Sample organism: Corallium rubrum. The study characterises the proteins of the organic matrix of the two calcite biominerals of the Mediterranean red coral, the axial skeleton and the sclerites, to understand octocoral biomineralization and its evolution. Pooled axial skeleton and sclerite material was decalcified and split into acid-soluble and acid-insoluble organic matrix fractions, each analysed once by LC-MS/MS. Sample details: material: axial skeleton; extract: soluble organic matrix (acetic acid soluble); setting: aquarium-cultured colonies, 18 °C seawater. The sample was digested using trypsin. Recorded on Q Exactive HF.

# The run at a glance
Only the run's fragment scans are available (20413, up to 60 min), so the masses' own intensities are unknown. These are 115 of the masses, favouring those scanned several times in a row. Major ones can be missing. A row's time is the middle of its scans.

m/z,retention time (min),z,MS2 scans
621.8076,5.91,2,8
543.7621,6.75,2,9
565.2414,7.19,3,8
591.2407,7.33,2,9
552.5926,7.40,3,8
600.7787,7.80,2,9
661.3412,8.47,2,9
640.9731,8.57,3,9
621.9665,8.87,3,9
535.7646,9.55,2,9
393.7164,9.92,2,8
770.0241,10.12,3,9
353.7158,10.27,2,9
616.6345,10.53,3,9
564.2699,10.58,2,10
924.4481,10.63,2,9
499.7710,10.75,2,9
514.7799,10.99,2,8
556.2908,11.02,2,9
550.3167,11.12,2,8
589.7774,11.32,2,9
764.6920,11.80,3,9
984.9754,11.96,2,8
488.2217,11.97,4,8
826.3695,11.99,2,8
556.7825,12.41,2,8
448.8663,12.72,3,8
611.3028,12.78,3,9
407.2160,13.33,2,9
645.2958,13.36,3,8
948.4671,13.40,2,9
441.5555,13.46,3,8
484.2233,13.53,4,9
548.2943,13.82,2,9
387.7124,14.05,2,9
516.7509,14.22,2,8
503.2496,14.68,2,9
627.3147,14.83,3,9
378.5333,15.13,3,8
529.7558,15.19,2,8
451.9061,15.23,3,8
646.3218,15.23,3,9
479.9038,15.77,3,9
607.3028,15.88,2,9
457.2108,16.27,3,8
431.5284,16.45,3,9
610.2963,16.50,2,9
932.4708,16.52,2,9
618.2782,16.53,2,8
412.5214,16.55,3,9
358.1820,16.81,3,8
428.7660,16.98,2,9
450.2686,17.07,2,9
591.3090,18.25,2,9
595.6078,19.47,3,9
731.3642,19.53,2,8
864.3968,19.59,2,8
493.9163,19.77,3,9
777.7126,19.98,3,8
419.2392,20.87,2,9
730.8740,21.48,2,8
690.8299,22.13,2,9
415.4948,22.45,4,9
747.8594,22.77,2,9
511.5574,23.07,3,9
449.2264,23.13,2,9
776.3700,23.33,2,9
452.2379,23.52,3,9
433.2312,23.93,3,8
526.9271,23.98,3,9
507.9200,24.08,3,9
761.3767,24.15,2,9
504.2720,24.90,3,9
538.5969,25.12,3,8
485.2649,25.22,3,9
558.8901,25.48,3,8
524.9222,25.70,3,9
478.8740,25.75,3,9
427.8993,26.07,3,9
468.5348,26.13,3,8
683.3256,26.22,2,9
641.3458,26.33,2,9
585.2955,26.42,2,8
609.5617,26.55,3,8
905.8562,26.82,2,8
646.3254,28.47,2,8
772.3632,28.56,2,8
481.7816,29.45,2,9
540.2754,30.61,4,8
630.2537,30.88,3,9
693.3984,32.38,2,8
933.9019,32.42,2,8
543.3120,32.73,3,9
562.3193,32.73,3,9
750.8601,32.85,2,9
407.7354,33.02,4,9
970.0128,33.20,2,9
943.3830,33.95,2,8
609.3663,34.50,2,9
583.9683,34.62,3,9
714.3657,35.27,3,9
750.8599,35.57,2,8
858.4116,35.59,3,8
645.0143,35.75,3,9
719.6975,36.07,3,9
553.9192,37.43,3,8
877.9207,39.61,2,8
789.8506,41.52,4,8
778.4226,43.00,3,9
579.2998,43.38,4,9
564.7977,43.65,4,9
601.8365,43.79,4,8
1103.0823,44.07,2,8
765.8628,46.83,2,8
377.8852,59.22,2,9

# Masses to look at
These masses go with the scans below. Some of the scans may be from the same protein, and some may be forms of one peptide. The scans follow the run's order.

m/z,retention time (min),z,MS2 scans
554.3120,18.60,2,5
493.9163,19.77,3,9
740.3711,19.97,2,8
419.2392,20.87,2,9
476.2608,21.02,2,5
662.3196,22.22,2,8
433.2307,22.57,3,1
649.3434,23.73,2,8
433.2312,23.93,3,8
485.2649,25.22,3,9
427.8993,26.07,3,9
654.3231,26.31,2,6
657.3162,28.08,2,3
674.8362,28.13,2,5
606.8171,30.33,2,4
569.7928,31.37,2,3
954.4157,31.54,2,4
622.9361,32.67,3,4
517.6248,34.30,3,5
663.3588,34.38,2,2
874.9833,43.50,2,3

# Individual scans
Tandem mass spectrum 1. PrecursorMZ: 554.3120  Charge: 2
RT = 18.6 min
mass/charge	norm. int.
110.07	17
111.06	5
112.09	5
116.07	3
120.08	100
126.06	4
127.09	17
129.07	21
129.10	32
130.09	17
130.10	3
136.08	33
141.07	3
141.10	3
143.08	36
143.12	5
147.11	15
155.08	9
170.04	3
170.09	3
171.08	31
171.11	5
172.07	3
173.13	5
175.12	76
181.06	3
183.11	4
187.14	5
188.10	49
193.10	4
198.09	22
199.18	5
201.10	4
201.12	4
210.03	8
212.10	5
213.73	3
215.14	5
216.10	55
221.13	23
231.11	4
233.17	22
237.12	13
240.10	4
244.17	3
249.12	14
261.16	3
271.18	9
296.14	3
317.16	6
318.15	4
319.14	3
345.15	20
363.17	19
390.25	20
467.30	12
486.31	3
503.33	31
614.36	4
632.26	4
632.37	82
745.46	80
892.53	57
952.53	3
Best match: NTFIELSKR - confident
Source protein: Scleritin (I1VRM5, Corallium rubrum)
Fragment matches:
ion	m/z
Imm-R-NH3	112.09
Imm-F	120.08
int. LS-CO	173.13
y1+	175.12
int. LS-H2O	183.11
a2+	188.10
b2-H2O+	198.09
int. LS	201.12
b2+	216.10
int. TF-CO	221.13
int. TF-H2O	231.11
int. FI-CO	233.17
int. TF	249.12
int. FI	261.16
b3-H2O+	345.15
b3+	363.17
y3+	390.25
y4-NH3+	486.31
y4+	503.33
y5-H2O+	614.36
y5+	632.37
y6+	745.46
y7+	892.53

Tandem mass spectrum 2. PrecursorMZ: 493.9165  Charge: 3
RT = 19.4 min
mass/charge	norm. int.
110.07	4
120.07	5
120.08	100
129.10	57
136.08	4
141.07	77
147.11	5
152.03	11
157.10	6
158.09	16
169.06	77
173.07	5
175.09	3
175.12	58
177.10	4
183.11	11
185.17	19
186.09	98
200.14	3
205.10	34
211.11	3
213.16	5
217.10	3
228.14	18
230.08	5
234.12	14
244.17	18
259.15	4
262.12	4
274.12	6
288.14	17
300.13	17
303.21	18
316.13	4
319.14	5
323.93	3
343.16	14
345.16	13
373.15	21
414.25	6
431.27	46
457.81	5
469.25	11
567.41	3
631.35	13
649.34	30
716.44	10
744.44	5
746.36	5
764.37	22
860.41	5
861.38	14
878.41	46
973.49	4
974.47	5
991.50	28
Best match: ANFGVLNDW[+31.9898]QKR - probable
Source protein: Scleritin (I1VRM5, Corallium rubrum)
Fragment matches:
ion	m/z
Imm-F	120.08
int. GV-CO	129.10
int. GV	157.10
a2+	158.09
b2-NH3+	169.06
y1+	175.12
int. FG-CO	177.10
int. VL-CO	185.17
b2+	186.09
int. LN-CO	200.14
int. FG	205.10
int. VL	213.16
int. LN	228.14
int. ND	230.08
int. NF-CO	234.12
int. NF	262.12
y2+	303.21
b3-NH3+	316.13
int. NFG	319.14
int. LND	343.16
b4-NH3+	373.15
y3-NH3+	414.25
y3+	431.27
y4+	649.34
y5-H2O+	746.36
y5+	764.37
y6-H2O+	860.41
y6-NH3+	861.38
y6+	878.41
y7-H2O+	973.49
y7-NH3+	974.47
y7+	991.50

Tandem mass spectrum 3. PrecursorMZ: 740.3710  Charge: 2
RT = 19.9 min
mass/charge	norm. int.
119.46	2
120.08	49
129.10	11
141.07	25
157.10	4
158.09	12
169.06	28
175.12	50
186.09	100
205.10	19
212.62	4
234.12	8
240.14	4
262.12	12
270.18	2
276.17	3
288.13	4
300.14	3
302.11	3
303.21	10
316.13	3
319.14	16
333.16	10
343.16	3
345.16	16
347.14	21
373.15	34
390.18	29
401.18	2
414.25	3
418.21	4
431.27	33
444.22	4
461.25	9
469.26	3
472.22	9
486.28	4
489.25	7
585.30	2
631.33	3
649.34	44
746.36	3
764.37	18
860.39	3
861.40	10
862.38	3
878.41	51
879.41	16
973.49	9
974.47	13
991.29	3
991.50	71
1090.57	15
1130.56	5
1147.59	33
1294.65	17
Same neutral mass as scan 2, at another charge and at about the same time. Recurring here: that scan's b2+, y1+, y2+, y3+, y4+, y5+, y6+ and y7+.
Best match: ANFGVLNDW[+31.9898]QKR - probable
Source protein: Scleritin (I1VRM5, Corallium rubrum)
Fragment matches:
ion	m/z
Imm-F	120.08
int. GV-CO	129.10
int. GV	157.10
a2+	158.09
b2-NH3+	169.06
y1+	175.12
b2+	186.09
int. FG	205.10
int. NF-CO	234.12
int. NF	262.12
int. GVL	270.18
y2+	303.21
b3-NH3+	316.13
int. NFG	319.14
b3+	333.16
int. LND	343.16
int. W[+31.9898]Q	347.14
b4-NH3+	373.15
b4+	390.18
y3-NH3+	414.25
int. NFGV	418.21
y3+	431.27
a5+	461.25
b5-NH3+	472.22
b5+	489.25
b6-NH3+	585.30
y4-H2O+	631.33
y4+	649.34
y5-H2O+	746.36
y5+	764.37
y6+	878.41
y7-H2O+	973.49
y7-NH3+	974.47
y7+	991.50
y8+	1090.57
y9-NH3+	1130.56
y9+	1147.59
y10+	1294.65

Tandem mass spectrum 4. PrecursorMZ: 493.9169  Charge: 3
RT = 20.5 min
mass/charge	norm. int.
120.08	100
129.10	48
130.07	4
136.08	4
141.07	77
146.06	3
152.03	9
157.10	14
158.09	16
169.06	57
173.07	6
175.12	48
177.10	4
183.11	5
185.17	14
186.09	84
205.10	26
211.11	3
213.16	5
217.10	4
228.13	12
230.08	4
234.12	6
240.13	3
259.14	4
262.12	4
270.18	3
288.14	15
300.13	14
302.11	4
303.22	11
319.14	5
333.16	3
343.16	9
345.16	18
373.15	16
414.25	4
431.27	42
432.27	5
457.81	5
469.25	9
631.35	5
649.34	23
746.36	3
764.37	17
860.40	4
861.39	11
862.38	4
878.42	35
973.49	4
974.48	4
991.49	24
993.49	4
Same precursor as scan 2. Shared peaks include that scan's b2+, y1+, y2+, y3+, y4+, y5+, y6+ and y7+.
Best match: ANFGVLNDW[+31.9898]QKR - probable
Source protein: Scleritin (I1VRM5, Corallium rubrum)
Fragment matches:
ion	m/z
Imm-F	120.08
int. GV-CO	129.10
int. GV	157.10
a2+	158.09
b2-NH3+	169.06
y1+	175.12
int. FG-CO	177.10
int. VL-CO	185.17
b2+	186.09
int. FG	205.10
int. VL	213.16
int. LN	228.13
int. ND	230.08
int. NF-CO	234.12
int. NF	262.12
int. GVL	270.18
y2+	303.22
int. NFG	319.14
b3+	333.16
int. LND	343.16
b4-NH3+	373.15
y3-NH3+	414.25
y3+	431.27
y4+	649.34
y5-H2O+	746.36
y5+	764.37
y6-H2O+	860.40
y6-NH3+	861.39
y6+	878.42
y7-H2O+	973.49
y7-NH3+	974.48
y7+	991.49

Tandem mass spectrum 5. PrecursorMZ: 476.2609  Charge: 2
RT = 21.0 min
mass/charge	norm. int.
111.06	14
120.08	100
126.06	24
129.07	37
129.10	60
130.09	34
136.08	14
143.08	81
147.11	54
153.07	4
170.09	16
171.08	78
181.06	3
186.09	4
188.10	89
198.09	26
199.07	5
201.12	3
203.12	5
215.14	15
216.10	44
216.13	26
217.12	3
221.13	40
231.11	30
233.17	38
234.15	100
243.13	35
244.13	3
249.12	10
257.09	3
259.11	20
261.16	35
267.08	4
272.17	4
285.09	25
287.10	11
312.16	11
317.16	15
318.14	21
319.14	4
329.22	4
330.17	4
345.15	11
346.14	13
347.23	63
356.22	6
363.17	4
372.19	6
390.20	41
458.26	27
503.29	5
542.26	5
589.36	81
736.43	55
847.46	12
Against scan 1, the neutral mass is about 156.10 Da lighter. Shared peaks include that scan's b2+ and b3+. Shifted by that mass: that scan's y3+ to 234.15 (y2+ here), y4+ to 347.23 (y3+ here), y6+ to 589.36 (y5+ here), y7+ to 736.43 (y6+ here).
Best match: NTFIELSK - confident
Source protein: Scleritin (I1VRM5, Corallium rubrum)
Fragment matches:
ion	m/z
Imm-F	120.08
y1-H2O+	129.10
y1-NH3+	130.09
y1+	147.11
a2+	188.10
b2-H2O+	198.09
b2-NH3+	199.07
int. LS	201.12
int. IE-CO	215.14
b2+	216.10
y2-H2O+	216.13
y2-NH3+	217.12
int. TF-CO	221.13
int. TF-H2O	231.11
int. FI-CO	233.17
y2+	234.15
int. IE	243.13
int. TF	249.12
int. FI	261.16
y3-H2O+	329.22
b3-H2O+	345.15
b3-NH3+	346.14
y3+	347.23
int. IEL	356.22
b3+	363.17
int. FIE-H2O	372.19
int. FIE	390.20
y4-H2O+	458.26
int. FIEL	503.29
y5+	589.36
y6+	736.43

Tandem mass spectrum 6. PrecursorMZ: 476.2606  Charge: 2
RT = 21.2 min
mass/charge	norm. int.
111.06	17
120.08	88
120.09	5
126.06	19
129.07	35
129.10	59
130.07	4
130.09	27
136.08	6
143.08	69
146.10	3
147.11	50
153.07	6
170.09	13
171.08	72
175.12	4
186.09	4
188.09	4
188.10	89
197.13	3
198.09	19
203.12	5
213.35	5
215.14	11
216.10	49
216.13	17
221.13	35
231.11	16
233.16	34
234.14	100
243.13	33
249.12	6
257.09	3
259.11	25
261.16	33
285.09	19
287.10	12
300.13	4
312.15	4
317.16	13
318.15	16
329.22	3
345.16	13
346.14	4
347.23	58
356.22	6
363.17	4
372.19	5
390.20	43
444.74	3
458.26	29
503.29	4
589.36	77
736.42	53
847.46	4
Same precursor as scan 5 and at about the same time. Shared peaks include scan 5's b2+, b3+, y1+, y2+, y3+, y5+ and y6+.
Best match: NTFIELSK - confident
Source protein: Scleritin (I1VRM5, Corallium rubrum)
Fragment matches:
ion	m/z
Imm-F	120.08
y1-H2O+	129.10
y1-NH3+	130.09
y1+	147.11
a2+	188.10
b2-H2O+	198.09
int. IE-CO	215.14
b2+	216.10
y2-H2O+	216.13
int. TF-CO	221.13
int. TF-H2O	231.11
int. FI-CO	233.16
y2+	234.14
int. IE	243.13
int. TF	249.12
int. FI	261.16
y3-H2O+	329.22
b3-H2O+	345.16
b3-NH3+	346.14
y3+	347.23
int. IEL	356.22
b3+	363.17
int. FIE-H2O	372.19
int. FIE	390.20
y4-H2O+	458.26
int. FIEL	503.29
y5+	589.36
y6+	736.42

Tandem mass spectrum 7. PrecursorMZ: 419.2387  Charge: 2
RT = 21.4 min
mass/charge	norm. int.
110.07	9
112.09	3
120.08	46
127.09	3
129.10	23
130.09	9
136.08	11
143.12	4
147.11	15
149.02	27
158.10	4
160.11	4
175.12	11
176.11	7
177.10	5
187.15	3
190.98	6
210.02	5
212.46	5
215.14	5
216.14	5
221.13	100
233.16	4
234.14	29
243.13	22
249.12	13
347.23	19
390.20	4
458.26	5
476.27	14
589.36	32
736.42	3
Relative to scan 6, the neutral mass is about 114.04 Da lighter. Shared peaks include that scan's y1+, y2+, y3+, y5+ and y6+. Moved by the same mass: that scan's b3+ to 249.12 (b2+ here).
Best match: TFIELSK - confident
Source protein: Scleritin (I1VRM5, Corallium rubrum)
Fragment matches:
ion	m/z
Imm-F	120.08
y1-H2O+	129.10
y1-NH3+	130.09
y1+	147.11
int. IE-CO	215.14
y2-H2O+	216.14
a2+	221.13
y2+	234.14
int. IE	243.13
b2+	249.12
y3+	347.23
int. FIE	390.20
y4-H2O+	458.26
y4+	476.27
y5+	589.36
y6+	736.42

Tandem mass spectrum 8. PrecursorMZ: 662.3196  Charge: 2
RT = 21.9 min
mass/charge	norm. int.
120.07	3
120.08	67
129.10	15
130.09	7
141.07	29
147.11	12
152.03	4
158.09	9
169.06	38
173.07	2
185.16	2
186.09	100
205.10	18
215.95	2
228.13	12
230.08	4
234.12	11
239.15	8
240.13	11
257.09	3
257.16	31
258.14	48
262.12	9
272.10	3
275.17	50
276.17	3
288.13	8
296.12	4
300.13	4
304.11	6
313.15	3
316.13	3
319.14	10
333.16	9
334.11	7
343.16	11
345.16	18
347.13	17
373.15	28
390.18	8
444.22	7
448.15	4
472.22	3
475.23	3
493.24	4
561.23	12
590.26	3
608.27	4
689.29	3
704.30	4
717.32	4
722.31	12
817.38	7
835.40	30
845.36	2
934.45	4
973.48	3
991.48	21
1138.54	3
Relative to scan 3, this peptide measures about 156.10 Da lighter. Shared peaks include scan 3's b2+, b3+ and b4+. Moved by the same mass: scan 3's y2+ to 147.11 (y1+ here), y3+ to 275.17 (y2+ here), y4+ to 493.24 (y3+ here), y5+ to 608.27 (y4+ here), y6+ to 722.31 (y5+ here).
Best match: ANFGVLNDW[+31.9898]QK - probable
Source protein: Scleritin (I1VRM5, Corallium rubrum)
Fragment matches:
ion	m/z
Imm-F	120.08
y1-H2O+	129.10
y1-NH3+	130.09
y1+	147.11
a2+	158.09
b2-NH3+	169.06
b2+	186.09
int. FG	205.10
int. LN	228.13
int. ND	230.08
int. NF-CO	234.12
y2-H2O+	257.16
y2-NH3+	258.14
int. NF	262.12
y2+	275.17
b3-NH3+	316.13
int. NFG	319.14
b3+	333.16
int. DW[+31.9898]	334.11
int. LND	343.16
int. W[+31.9898]Q	347.13
b4-NH3+	373.15
b4+	390.18
int. NDW[+31.9898]	448.15
b5-NH3+	472.22
y3-H2O+	475.23
y3+	493.24
int. LNDW[+31.9898]	561.23
y4-H2O+	590.26
y4+	608.27
y5-H2O+	704.30
y5+	722.31
y6-H2O+	817.38
y6+	835.40
y7+	934.45
y8-H2O+	973.48
y8+	991.48

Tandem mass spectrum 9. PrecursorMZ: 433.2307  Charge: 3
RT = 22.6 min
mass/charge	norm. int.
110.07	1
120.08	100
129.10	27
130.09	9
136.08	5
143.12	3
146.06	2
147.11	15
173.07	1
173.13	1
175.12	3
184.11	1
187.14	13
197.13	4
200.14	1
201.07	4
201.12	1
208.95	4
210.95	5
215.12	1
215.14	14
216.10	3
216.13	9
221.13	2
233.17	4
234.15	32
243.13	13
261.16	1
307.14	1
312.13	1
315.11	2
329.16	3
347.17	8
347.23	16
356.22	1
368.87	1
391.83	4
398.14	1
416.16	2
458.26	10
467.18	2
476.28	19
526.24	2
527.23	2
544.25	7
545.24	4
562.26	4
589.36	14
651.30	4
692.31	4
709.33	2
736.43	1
Against scan 5, the neutral mass is about 346.16 Da heavier. Shared peaks include scan 5's y1+, y2+, y3+, y5+ and y6+. Moved by the same mass: scan 5's b2+ to 562.26 (b4+ here), b3+ to 709.33 (b5+ here).
Best match: KW[+31.9898]NTFIELSK - probable
Source protein: Scleritin (I1VRM5, Corallium rubrum)
Fragment matches:
ion	m/z
Imm-F	120.08
y1-H2O+	129.10
y1-NH3+	130.09
y1+	147.11
int. LS-CO	173.13
int. LS	201.12
int. IE-CO	215.14
int. NT	216.10
y2-H2O+	216.13
int. FI-CO	233.17
y2+	234.15
int. IE	243.13
int. FI	261.16
b2-H2O+	329.16
b2+	347.17
y3+	347.23
int. IEL	356.22
y4-H2O+	458.26
y4+	476.28
b4-H2O+	544.25
b4-NH3+	545.24
b4+	562.26
y5+	589.36
b5+	709.33
y6+	736.43

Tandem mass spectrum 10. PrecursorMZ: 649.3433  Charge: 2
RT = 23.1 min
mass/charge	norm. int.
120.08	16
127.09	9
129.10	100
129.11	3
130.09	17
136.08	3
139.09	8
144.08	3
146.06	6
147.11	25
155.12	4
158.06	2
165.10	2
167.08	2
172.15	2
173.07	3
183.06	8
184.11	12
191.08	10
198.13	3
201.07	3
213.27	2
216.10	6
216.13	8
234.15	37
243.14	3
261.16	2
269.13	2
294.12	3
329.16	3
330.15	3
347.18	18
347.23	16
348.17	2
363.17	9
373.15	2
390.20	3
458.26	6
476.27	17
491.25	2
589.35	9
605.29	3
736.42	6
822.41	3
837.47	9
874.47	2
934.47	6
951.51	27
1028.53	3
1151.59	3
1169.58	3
The same neutral mass as scan 9, in a different charge state. Shared peaks include that scan's b2+, y1+, y2+, y3+, y4+, y5+ and y6+.
Best match: KW[+31.9898]NTFIELSK - probable
Source protein: Scleritin (I1VRM5, Corallium rubrum)
Fragment matches:
ion	m/z
Imm-F	120.08
y1-H2O+	129.10
y1-NH3+	130.09
y1+	147.11
int. NT	216.10
y2-H2O+	216.13
y2+	234.15
int. IE	243.14
int. FI	261.16
b2-H2O+	329.16
b2-NH3+	330.15
b2+	347.18
y3+	347.23
int. NTF	363.17
int. FIE	390.20
y4-H2O+	458.26
y4+	476.27
int. TFIE	491.25
y5+	589.35
y6+	736.42
b6+	822.41
y7+	837.47
y8+	951.51
b9+	1151.59
y9+	1169.58

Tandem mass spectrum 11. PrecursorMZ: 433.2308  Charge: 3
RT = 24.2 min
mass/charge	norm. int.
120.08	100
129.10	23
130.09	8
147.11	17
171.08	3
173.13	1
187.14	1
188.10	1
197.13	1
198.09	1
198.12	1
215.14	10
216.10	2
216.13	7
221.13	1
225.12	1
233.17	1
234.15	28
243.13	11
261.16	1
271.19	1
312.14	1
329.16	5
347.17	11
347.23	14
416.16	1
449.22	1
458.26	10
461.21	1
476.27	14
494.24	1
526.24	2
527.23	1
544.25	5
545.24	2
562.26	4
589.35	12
The same precursor as scan 9, but 2 min later. The peaks in common include scan 9's b2+, b4+, y1+, y2+, y3+, y4+ and y5+.
Best match: KW[+31.9898]NTFIELSK - probable
Source protein: Scleritin (I1VRM5, Corallium rubrum)
Fragment matches:
ion	m/z
Imm-F	120.08
y1-H2O+	129.10
y1-NH3+	130.09
y1+	147.11
int. NT-CO	188.10
int. NT-H2O	198.09
int. IE-CO	215.14
int. NT	216.10
y2-H2O+	216.13
int. IE-H2O	225.12
int. FI-CO	233.17
y2+	234.15
int. IE	243.13
int. FI	261.16
b2-H2O+	329.16
b2+	347.17
y3+	347.23
y4-H2O+	458.26
b3+	461.21
y4+	476.27
b4-H2O+	544.25
b4+	562.26
y5+	589.35

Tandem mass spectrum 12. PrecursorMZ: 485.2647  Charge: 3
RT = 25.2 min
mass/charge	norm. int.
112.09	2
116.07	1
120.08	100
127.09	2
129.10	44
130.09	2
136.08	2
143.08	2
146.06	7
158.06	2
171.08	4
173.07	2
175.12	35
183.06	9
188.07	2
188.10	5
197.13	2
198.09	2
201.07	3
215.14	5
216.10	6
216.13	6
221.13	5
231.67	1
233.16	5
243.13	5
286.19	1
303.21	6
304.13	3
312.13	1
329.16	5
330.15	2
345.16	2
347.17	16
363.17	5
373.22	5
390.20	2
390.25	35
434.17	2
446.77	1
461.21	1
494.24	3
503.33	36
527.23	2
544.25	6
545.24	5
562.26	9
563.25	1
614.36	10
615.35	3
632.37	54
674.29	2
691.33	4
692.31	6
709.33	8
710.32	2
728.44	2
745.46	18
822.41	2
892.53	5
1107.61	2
Compared with scan 10, this peptide measures about 156.10 Da heavier. Shared peaks include that scan's b2+ and b6+. Moved by the same mass: that scan's y1+ to 303.21 (y2+ here), y2+ to 390.25 (y3+ here), y3+ to 503.33 (y4+ here), y4+ to 632.37 (y5+ here), y5+ to 745.46 (y6+ here).
Best match: KW[+31.9898]NTFIELSKR - probable
Source protein: Scleritin (I1VRM5, Corallium rubrum)
Fragment matches:
ion	m/z
Imm-R-NH3	112.09
Imm-F	120.08
y1+	175.12
int. NT-CO	188.10
int. NT-H2O	198.09
int. IE-CO	215.14
int. NT	216.10
int. SK	216.13
int. IE	243.13
y2-NH3+	286.19
y2+	303.21
b2-H2O+	329.16
b2-NH3+	330.15
int. NTF-H2O	345.16
b2+	347.17
int. NTF	363.17
y3-NH3+	373.22
y3+	390.25
y7++	446.77
b3+	461.21
y4+	503.33
b4-H2O+	544.25
b4-NH3+	545.24
b4+	562.26
y5-H2O+	614.36
y5+	632.37
b5-H2O+	691.33
b5+	709.33
y6+	745.46
b6+	822.41
y7+	892.53
y9+	1107.61

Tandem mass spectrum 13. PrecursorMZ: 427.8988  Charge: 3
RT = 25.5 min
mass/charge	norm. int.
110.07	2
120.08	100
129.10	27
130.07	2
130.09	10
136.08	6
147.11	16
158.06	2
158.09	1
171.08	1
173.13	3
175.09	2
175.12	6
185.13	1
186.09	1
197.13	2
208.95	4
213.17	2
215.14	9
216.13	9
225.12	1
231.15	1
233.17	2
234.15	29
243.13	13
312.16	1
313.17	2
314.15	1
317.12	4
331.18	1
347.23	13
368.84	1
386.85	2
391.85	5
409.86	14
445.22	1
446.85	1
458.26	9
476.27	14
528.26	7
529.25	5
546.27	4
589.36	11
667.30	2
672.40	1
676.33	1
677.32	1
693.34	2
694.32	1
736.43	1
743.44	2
Relative to scan 9, the neutral mass is about 16.00 Da lighter. Shared peaks include that scan's y1+, y2+, y3+, y4+, y5+ and y6+. Shifted by that mass: scan 9's b2+ to 331.18, b4+ to 546.27, b5+ to 693.34.
Best match: KW[+15.9949]NTFIELSK - likely
Source protein: Scleritin (I1VRM5, Corallium rubrum), if the peptide is right
Fragment matches:
ion	m/z
Imm-F	120.08
y1-H2O+	129.10
y1-NH3+	130.09
y1+	147.11
int. IE-CO	215.14
y2-H2O+	216.13
int. IE-H2O	225.12
y2+	234.15
int. IE	243.13
b2-H2O+	313.17
b2-NH3+	314.15
int. W[+15.9949]N	317.12
b2+	331.18
y3+	347.23
b3+	445.22
y4-H2O+	458.26
y4+	476.27
b4-H2O+	528.26
b4+	546.27
y5+	589.36
b5+	693.34
y6+	736.43

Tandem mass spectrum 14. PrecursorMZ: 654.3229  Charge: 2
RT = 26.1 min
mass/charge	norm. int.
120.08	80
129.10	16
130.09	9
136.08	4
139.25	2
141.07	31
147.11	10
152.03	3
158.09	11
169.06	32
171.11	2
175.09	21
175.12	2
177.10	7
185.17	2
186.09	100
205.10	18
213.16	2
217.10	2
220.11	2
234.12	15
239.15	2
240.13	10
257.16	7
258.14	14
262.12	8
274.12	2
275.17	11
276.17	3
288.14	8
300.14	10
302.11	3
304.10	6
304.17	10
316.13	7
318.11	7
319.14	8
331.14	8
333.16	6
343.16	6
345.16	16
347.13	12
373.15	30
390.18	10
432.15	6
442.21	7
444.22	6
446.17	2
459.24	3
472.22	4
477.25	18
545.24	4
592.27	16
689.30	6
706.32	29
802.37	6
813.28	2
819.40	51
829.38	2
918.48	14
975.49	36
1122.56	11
Relative to scan 8, this peptide measures about 15.99 Da lighter. Recurring here: that scan's b2+, b3+, b4+, y1+ and y2+. Shifted by that mass: that scan's y3+ to 477.25, y4+ to 592.27, y5+ to 706.32, y6+ to 819.40, y7+ to 918.48.
Best match: ANFGVLNDW[+15.9949]QK - probable
Source protein: Scleritin (I1VRM5, Corallium rubrum)
Fragment matches:
ion	m/z
Imm-F	120.08
y1-H2O+	129.10
y1-NH3+	130.09
y1+	147.11
a2+	158.09
b2-NH3+	169.06
int. FG-CO	177.10
int. VL-CO	185.17
b2+	186.09
int. FG	205.10
int. VL	213.16
int. NF-CO	234.12
y2-H2O+	257.16
y2-NH3+	258.14
int. NF	262.12
y2+	275.17
int. FGV	304.17
b3-NH3+	316.13
int. DW[+15.9949]	318.11
int. NFG	319.14
int. W[+15.9949]Q	331.14
b3+	333.16
int. LND	343.16
b4-NH3+	373.15
b4+	390.18
int. NDW[+15.9949]	432.15
int. DW[+15.9949]Q	446.17
y3-H2O+	459.24
b5-NH3+	472.22
y3+	477.25
int. LNDW[+15.9949]	545.24
y4+	592.27
y5-NH3+	689.30
y5+	706.32
y6-NH3+	802.37
y6+	819.40
y7+	918.48
y8+	975.49
y9+	1122.56

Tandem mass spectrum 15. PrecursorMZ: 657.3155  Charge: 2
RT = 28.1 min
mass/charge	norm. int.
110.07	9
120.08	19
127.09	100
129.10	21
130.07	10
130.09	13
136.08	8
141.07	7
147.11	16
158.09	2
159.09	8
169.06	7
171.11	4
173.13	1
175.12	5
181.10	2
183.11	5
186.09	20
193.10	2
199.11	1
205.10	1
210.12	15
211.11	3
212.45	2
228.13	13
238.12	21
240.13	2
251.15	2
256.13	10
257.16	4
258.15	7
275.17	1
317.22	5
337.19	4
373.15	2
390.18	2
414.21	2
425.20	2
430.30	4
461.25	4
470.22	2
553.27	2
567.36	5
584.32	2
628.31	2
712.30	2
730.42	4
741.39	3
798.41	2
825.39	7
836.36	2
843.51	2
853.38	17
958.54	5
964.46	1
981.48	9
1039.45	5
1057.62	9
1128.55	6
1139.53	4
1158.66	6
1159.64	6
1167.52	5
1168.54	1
Compared with scan 14, the neutral mass is about 5.99 Da heavier. Shared peaks include that scan's b2+, b4+, y1+ and y2+. Shifted by that mass: scan 14's y5+ to 712.30, y6+ to 825.39, y8+ to 981.48, y9+ to 1128.55.
Best match: ANFGVLNDWQK with a sodium ion in place of a proton (+21.982 Da) (unlocalised) - probable
Source protein: Scleritin (I1VRM5, Corallium rubrum)
Fragment matches:
ion	m/z
Imm-F	120.08
y1-H2O+	129.10
y1-NH3+	130.09
y1+	147.11
a2+	158.09
Imm-W	159.09
b2-NH3+	169.06
b2+	186.09
y2-H2O+	257.16
y2-NH3+	258.15
y2+	275.17
b4-NH3+	373.15
b4+	390.18
y3+	461.25
b6-H2O+	584.32
y5+	712.30
y6+	825.39
b8-NH3+	836.36
b8+	853.38
y8+	981.48
b9+	1039.45
y9+	1128.55
a10+	1139.53
b10+	1167.52

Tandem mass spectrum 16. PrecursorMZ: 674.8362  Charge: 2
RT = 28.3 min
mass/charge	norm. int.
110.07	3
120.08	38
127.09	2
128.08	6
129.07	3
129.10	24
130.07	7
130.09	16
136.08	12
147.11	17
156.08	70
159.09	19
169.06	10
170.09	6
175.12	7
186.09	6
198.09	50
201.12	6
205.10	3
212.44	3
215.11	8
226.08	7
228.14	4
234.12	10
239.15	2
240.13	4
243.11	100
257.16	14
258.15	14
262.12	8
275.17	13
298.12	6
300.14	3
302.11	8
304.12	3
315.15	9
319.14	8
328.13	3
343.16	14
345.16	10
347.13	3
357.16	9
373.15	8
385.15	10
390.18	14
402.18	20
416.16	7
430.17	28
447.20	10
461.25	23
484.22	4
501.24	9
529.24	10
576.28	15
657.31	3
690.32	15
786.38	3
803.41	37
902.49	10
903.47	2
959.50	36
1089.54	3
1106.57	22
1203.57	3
Relative to scan 8, the neutral mass is about 25.03 Da heavier. Shared peaks include scan 8's y1+ and y2+. Shifted by that mass: scan 8's y7+ to 959.50 (y8+ here).
Best match: [+57.0215]-ANFGVLNDWQK - possible
Source protein: Scleritin (I1VRM5, Corallium rubrum), if the peptide is right
Fragment matches:
ion	m/z
Imm-F	120.08
b1+	129.07
y1-H2O+	129.10
y1-NH3+	130.09
y1+	147.11
Imm-W	159.09
int. FG	205.10
a2+	215.11
b2-NH3+	226.08
int. LN	228.14
int. NF-CO	234.12
b2+	243.11
y2-H2O+	257.16
y2-NH3+	258.15
int. NF	262.12
y2+	275.17
int. DW	302.11
int. WQ	315.15
int. NFG	319.14
int. LND	343.16
b3-NH3+	373.15
b3+	390.18
int. NDW	416.16
b4-NH3+	430.17
b4+	447.20
y3+	461.25
b5-NH3+	529.24
y4+	576.28
y5+	690.32
y6-NH3+	786.38
y6+	803.41
y8+	959.50
y9-NH3+	1089.54
y9+	1106.57

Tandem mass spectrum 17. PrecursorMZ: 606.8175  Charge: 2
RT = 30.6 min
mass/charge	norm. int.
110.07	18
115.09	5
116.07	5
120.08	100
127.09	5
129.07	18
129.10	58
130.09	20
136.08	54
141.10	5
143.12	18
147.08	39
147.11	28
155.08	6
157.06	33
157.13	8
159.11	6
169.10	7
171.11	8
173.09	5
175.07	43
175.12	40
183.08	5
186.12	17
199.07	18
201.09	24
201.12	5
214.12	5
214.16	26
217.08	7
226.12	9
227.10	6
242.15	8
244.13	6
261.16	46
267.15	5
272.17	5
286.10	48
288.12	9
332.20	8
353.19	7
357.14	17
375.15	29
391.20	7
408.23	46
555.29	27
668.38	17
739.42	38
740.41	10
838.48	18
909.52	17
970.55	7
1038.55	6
Best match: SSEAVALFFNK - confident
Source protein: Scleritin (I1VRM5, Corallium rubrum)
Fragment matches:
ion	m/z
Imm-F	120.08
y1-H2O+	129.10
y1-NH3+	130.09
int. AV-CO	143.12
a2+	147.08
y1+	147.11
b2-H2O+	157.06
int. AV	171.11
int. EA-CO	173.09
b2+	175.07
int. EA-H2O	183.08
int. SE-H2O	199.07
int. EA	201.09
int. SE	217.08
int. AVA	242.15
y2-NH3+	244.13
y2+	261.16
b3-H2O+	286.10
int. SEA	288.12
int. ALF	332.20
b4-H2O+	357.14
b4+	375.15
y3-NH3+	391.20
y3+	408.23
y4+	555.29
y5+	668.38
y6+	739.42
y7+	838.48
y8+	909.52

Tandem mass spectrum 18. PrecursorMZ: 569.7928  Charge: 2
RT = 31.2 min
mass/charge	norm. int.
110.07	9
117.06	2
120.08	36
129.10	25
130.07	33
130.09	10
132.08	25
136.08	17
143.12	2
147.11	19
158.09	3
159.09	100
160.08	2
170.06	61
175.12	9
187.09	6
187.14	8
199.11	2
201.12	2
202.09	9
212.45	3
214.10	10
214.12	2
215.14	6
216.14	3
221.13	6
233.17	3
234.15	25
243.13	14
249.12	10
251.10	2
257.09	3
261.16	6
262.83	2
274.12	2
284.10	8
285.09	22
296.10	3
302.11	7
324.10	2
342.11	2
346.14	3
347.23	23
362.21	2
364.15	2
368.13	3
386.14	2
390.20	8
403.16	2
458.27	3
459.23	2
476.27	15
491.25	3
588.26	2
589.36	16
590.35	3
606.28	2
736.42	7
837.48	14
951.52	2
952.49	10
Against scan 5, this peptide measures about 187.06 Da heavier. The peaks in common include scan 5's y1+, y2+, y3+, y5+ and y6+. Moved by the same mass: that scan's b2+ to 403.16 (b3+ here).
Best match: WN[+0.9840]TFIELSK - confident
Source protein: Scleritin (I1VRM5, Corallium rubrum)
Fragment matches:
ion	m/z
Imm-F	120.08
y1-H2O+	129.10
y1-NH3+	130.09
y1+	147.11
Imm-W	159.09
int. LS	201.12
int. IE-CO	215.14
y2-H2O+	216.14
int. TF-CO	221.13
int. FI-CO	233.17
y2+	234.15
int. IE	243.13
int. TF	249.12
int. FI	261.16
a2+	274.12
b2-H2O+	284.10
b2-NH3+	285.09
b2+	302.11
int. N[+0.9840]TF-H2O	346.14
y3+	347.23
int. TFI	362.21
int. N[+0.9840]TF	364.15
b3-NH3+	386.14
int. FIE	390.20
b3+	403.16
y4-H2O+	458.27
y4+	476.27
int. TFIE	491.25
y5+	589.36
y6+	736.42
y7+	837.48
y8+	952.49

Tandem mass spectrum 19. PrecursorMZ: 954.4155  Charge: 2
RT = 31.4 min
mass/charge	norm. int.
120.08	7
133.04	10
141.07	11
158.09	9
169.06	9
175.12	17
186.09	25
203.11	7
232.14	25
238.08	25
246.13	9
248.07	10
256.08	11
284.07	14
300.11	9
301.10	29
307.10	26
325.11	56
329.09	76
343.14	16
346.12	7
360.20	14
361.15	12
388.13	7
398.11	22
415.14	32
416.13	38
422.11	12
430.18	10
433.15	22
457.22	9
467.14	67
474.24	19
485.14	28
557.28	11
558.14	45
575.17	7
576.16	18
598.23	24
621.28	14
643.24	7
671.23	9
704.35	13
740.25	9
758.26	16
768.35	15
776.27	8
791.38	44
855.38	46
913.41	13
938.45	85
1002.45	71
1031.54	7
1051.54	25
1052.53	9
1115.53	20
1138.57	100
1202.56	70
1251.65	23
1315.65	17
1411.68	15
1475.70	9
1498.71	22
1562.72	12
Best match: [+57.0215]-QC[+57.0215]SC[+57.0215]ISIFSFM[+15.9949]NQGR - likely
Source protein: Scleritin (I1VRM5, Corallium rubrum), if the peptide is right
Fragment matches:
ion	m/z
Imm-F	120.08
Imm-C(cam)	133.04
a1+	158.09
y1+	175.12
b1+	186.09
y2+	232.14
int. C[+57.0215]S	248.07
b2-NH3+	329.09
int. SC[+57.0215]I-H2O	343.14
b2+	346.12
y3+	360.20
int. SC[+57.0215]I	361.15
b3-H2O+	415.14
b3-NH3+	416.13
b3+	433.15
y4-NH3+	457.22
y4+	474.24
y5-CH4SO+	557.28
b4-H2O+	575.17
b4-NH3+	576.16
y5+	621.28
y6-CH4SO+	704.35
y6+	768.35
b6-NH3+	776.27
y7-CH4SO+	791.38
y7+	855.38
y8-CH4SO+	938.45
y8+	1002.45
y9-CH4SO+	1051.54
y9+	1115.53
y10-CH4SO+	1138.57
y10+	1202.56
y11-CH4SO+	1251.65
y11+	1315.65
y12-CH4SO+	1411.68
y13-CH4SO+	1498.71
y13+	1562.72

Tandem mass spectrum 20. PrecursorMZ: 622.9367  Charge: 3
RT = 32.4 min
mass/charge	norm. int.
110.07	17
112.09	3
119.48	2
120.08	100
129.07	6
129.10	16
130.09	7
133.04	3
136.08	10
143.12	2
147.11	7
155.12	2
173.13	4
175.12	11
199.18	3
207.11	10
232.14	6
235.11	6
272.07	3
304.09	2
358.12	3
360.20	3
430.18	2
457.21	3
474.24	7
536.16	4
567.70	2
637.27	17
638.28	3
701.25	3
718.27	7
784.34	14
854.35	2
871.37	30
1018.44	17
Best match: QC[+57.0215]SC[+57.0215]ISIFSFM[+31.9898]NQGR - probable
Source protein: Scleritin (I1VRM5, Corallium rubrum)
Fragment matches:
ion	m/z
Imm-R-NH3	112.09
Imm-F	120.08
Imm-C(cam)	133.04
y1+	175.12
int. FS-CO	207.11
y2+	232.14
int. FS	235.11
b2-NH3+	272.07
b3-H2O+	358.12
y3+	360.20
y4-NH3+	457.21
y4+	474.24
b4+	536.16
y5+	637.27
b6-H2O+	718.27
y6+	784.34
y7-NH3+	854.35
y7+	871.37
y8+	1018.44

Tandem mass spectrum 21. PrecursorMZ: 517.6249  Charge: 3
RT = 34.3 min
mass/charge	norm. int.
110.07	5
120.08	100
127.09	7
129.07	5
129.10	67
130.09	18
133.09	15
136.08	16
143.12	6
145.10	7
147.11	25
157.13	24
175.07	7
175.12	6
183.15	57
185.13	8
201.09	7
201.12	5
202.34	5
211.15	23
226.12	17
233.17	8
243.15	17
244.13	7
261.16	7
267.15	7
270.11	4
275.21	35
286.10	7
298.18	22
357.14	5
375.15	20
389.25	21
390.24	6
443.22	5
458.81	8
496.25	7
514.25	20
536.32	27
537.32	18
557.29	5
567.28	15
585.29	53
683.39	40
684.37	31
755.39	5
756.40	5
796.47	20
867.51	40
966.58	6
Best match: PLSSEAVALFFNKK - confident
Source protein: Scleritin (I1VRM5, Corallium rubrum)
Fragment matches:
ion	m/z
Imm-F	120.08
y1-H2O+	129.10
y1-NH3+	130.09
y1+	147.11
int. AL-CO	157.13
int. SS	175.07
a2+	183.15
int. AL	185.13
int. EA	201.09
int. LS	201.12
b2+	211.15
int. LF-CO	233.17
int. NK	243.15
int. LF	261.16
y2+	275.21
b3+	298.18
int. SSEA	375.15
y3+	389.25
b5-H2O+	496.25
b5+	514.25
y4+	536.32
a6+	557.29
b6-H2O+	567.28
b6+	585.29
y5+	683.39
b8+	755.39
y6+	796.47
y7+	867.51
y8+	966.58

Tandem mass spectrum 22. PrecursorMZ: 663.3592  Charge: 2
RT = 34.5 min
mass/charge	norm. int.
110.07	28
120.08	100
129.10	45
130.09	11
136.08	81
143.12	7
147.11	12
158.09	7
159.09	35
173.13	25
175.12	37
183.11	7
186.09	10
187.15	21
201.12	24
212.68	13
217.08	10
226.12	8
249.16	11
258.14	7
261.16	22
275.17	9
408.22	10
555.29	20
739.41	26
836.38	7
Compared with scan 17, the neutral mass is about 113.08 Da heavier. The peaks in common include scan 17's y1+, y2+, y3+, y4+ and y6+.
Best match: LSSEAVALFFNK - confident
Source protein: Scleritin (I1VRM5, Corallium rubrum)
Fragment matches:
ion	m/z
Imm-F	120.08
y1-H2O+	129.10
y1-NH3+	130.09
y1+	147.11
a2+	173.13
b2-H2O+	183.11
b2+	201.12
int. SE	217.08
y2+	261.16
y3+	408.22
y4+	555.29
y6+	739.41

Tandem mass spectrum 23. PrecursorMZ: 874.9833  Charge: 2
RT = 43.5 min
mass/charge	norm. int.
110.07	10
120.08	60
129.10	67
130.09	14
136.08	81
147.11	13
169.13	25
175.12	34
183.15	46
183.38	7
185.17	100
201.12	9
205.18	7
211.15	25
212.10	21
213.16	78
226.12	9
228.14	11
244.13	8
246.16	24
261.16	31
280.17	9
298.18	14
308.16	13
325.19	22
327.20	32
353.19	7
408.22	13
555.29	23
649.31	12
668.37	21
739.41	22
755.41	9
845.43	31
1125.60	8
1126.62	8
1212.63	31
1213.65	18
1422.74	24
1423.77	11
Relative to scan 22, the neutral mass is about 423.25 Da heavier. Recurring here: scan 22's y1+, y2+, y3+, y4+ and y6+.
Best match: VINPLSSEAVALFFNK - confident
Source protein: Scleritin (I1VRM5, Corallium rubrum)
Fragment matches:
ion	m/z
Imm-F	120.08
y1-H2O+	129.10
y1-NH3+	130.09
y1+	147.11
int. PL-CO	183.15
a2+	185.17
int. LS	201.12
int. PL	211.15
int. NP	212.10
b2+	213.16
int. IN	228.14
y2-NH3+	244.13
y2+	261.16
int. PLS	298.18
int. INP	325.19
b3+	327.20
y3+	408.22
y4+	555.29
y5+	668.37
y6+	739.41
y10+	1125.60
y11+	1212.63

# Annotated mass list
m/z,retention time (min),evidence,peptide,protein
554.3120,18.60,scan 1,NTFIELSKR,Scleritin (I1VRM5)
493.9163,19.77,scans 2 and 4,ANFGVLNDW[+31.9898]QKR,Scleritin (I1VRM5)
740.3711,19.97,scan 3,ANFGVLNDW[+31.9898]QKR,Scleritin (I1VRM5)
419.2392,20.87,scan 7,TFIELSK,Scleritin (I1VRM5)
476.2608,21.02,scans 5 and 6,NTFIELSK,Scleritin (I1VRM5)
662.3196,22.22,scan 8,ANFGVLNDW[+31.9898]QK,Scleritin (I1VRM5)
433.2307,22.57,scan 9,KW[+31.9898]NTFIELSK,Scleritin (I1VRM5)
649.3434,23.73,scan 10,KW[+31.9898]NTFIELSK,Scleritin (I1VRM5)
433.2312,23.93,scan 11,KW[+31.9898]NTFIELSK,Scleritin (I1VRM5)
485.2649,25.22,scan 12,KW[+31.9898]NTFIELSKR,Scleritin (I1VRM5)
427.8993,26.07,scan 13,KW[+15.9949]NTFIELSK (uncertain),"Scleritin (I1VRM5), if the peptide is right"
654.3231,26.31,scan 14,ANFGVLNDW[+15.9949]QK,Scleritin (I1VRM5)
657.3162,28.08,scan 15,ANFGVLNDWQK + a sodium ion in place of a proton (+21.982 Da) (site open),Scleritin (I1VRM5)
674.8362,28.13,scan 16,[+57.0215]-ANFGVLNDWQK (uncertain),"Scleritin (I1VRM5), if the peptide is right"
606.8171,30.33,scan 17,SSEAVALFFNK,Scleritin (I1VRM5)
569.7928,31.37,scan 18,WN[+0.9840]TFIELSK,Scleritin (I1VRM5)
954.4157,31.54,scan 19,[+57.0215]-QC[+57.0215]SC[+57.0215]ISIFSFM[+15.9949]NQGR (uncertain),"Scleritin (I1VRM5), if the peptide is right"
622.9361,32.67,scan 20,QC[+57.0215]SC[+57.0215]ISIFSFM[+31.9898]NQGR,Scleritin (I1VRM5)
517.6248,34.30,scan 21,PLSSEAVALFFNKK,Scleritin (I1VRM5)
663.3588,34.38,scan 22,LSSEAVALFFNK,Scleritin (I1VRM5)
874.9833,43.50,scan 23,VINPLSSEAVALFFNK,Scleritin (I1VRM5)

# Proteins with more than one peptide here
- Scans 1, 2, 3, 4, 5, 6, 7, 8, 9, 10, 11, 12, 14, 15, 17, 18, 20, 21, 22 and 23: 13 peptides of Scleritin (I1VRM5, Corallium rubrum). These scans cover residues 41-67 and 78-104 of its 155 residues. Scans 13, 16 and 19 may belong here too.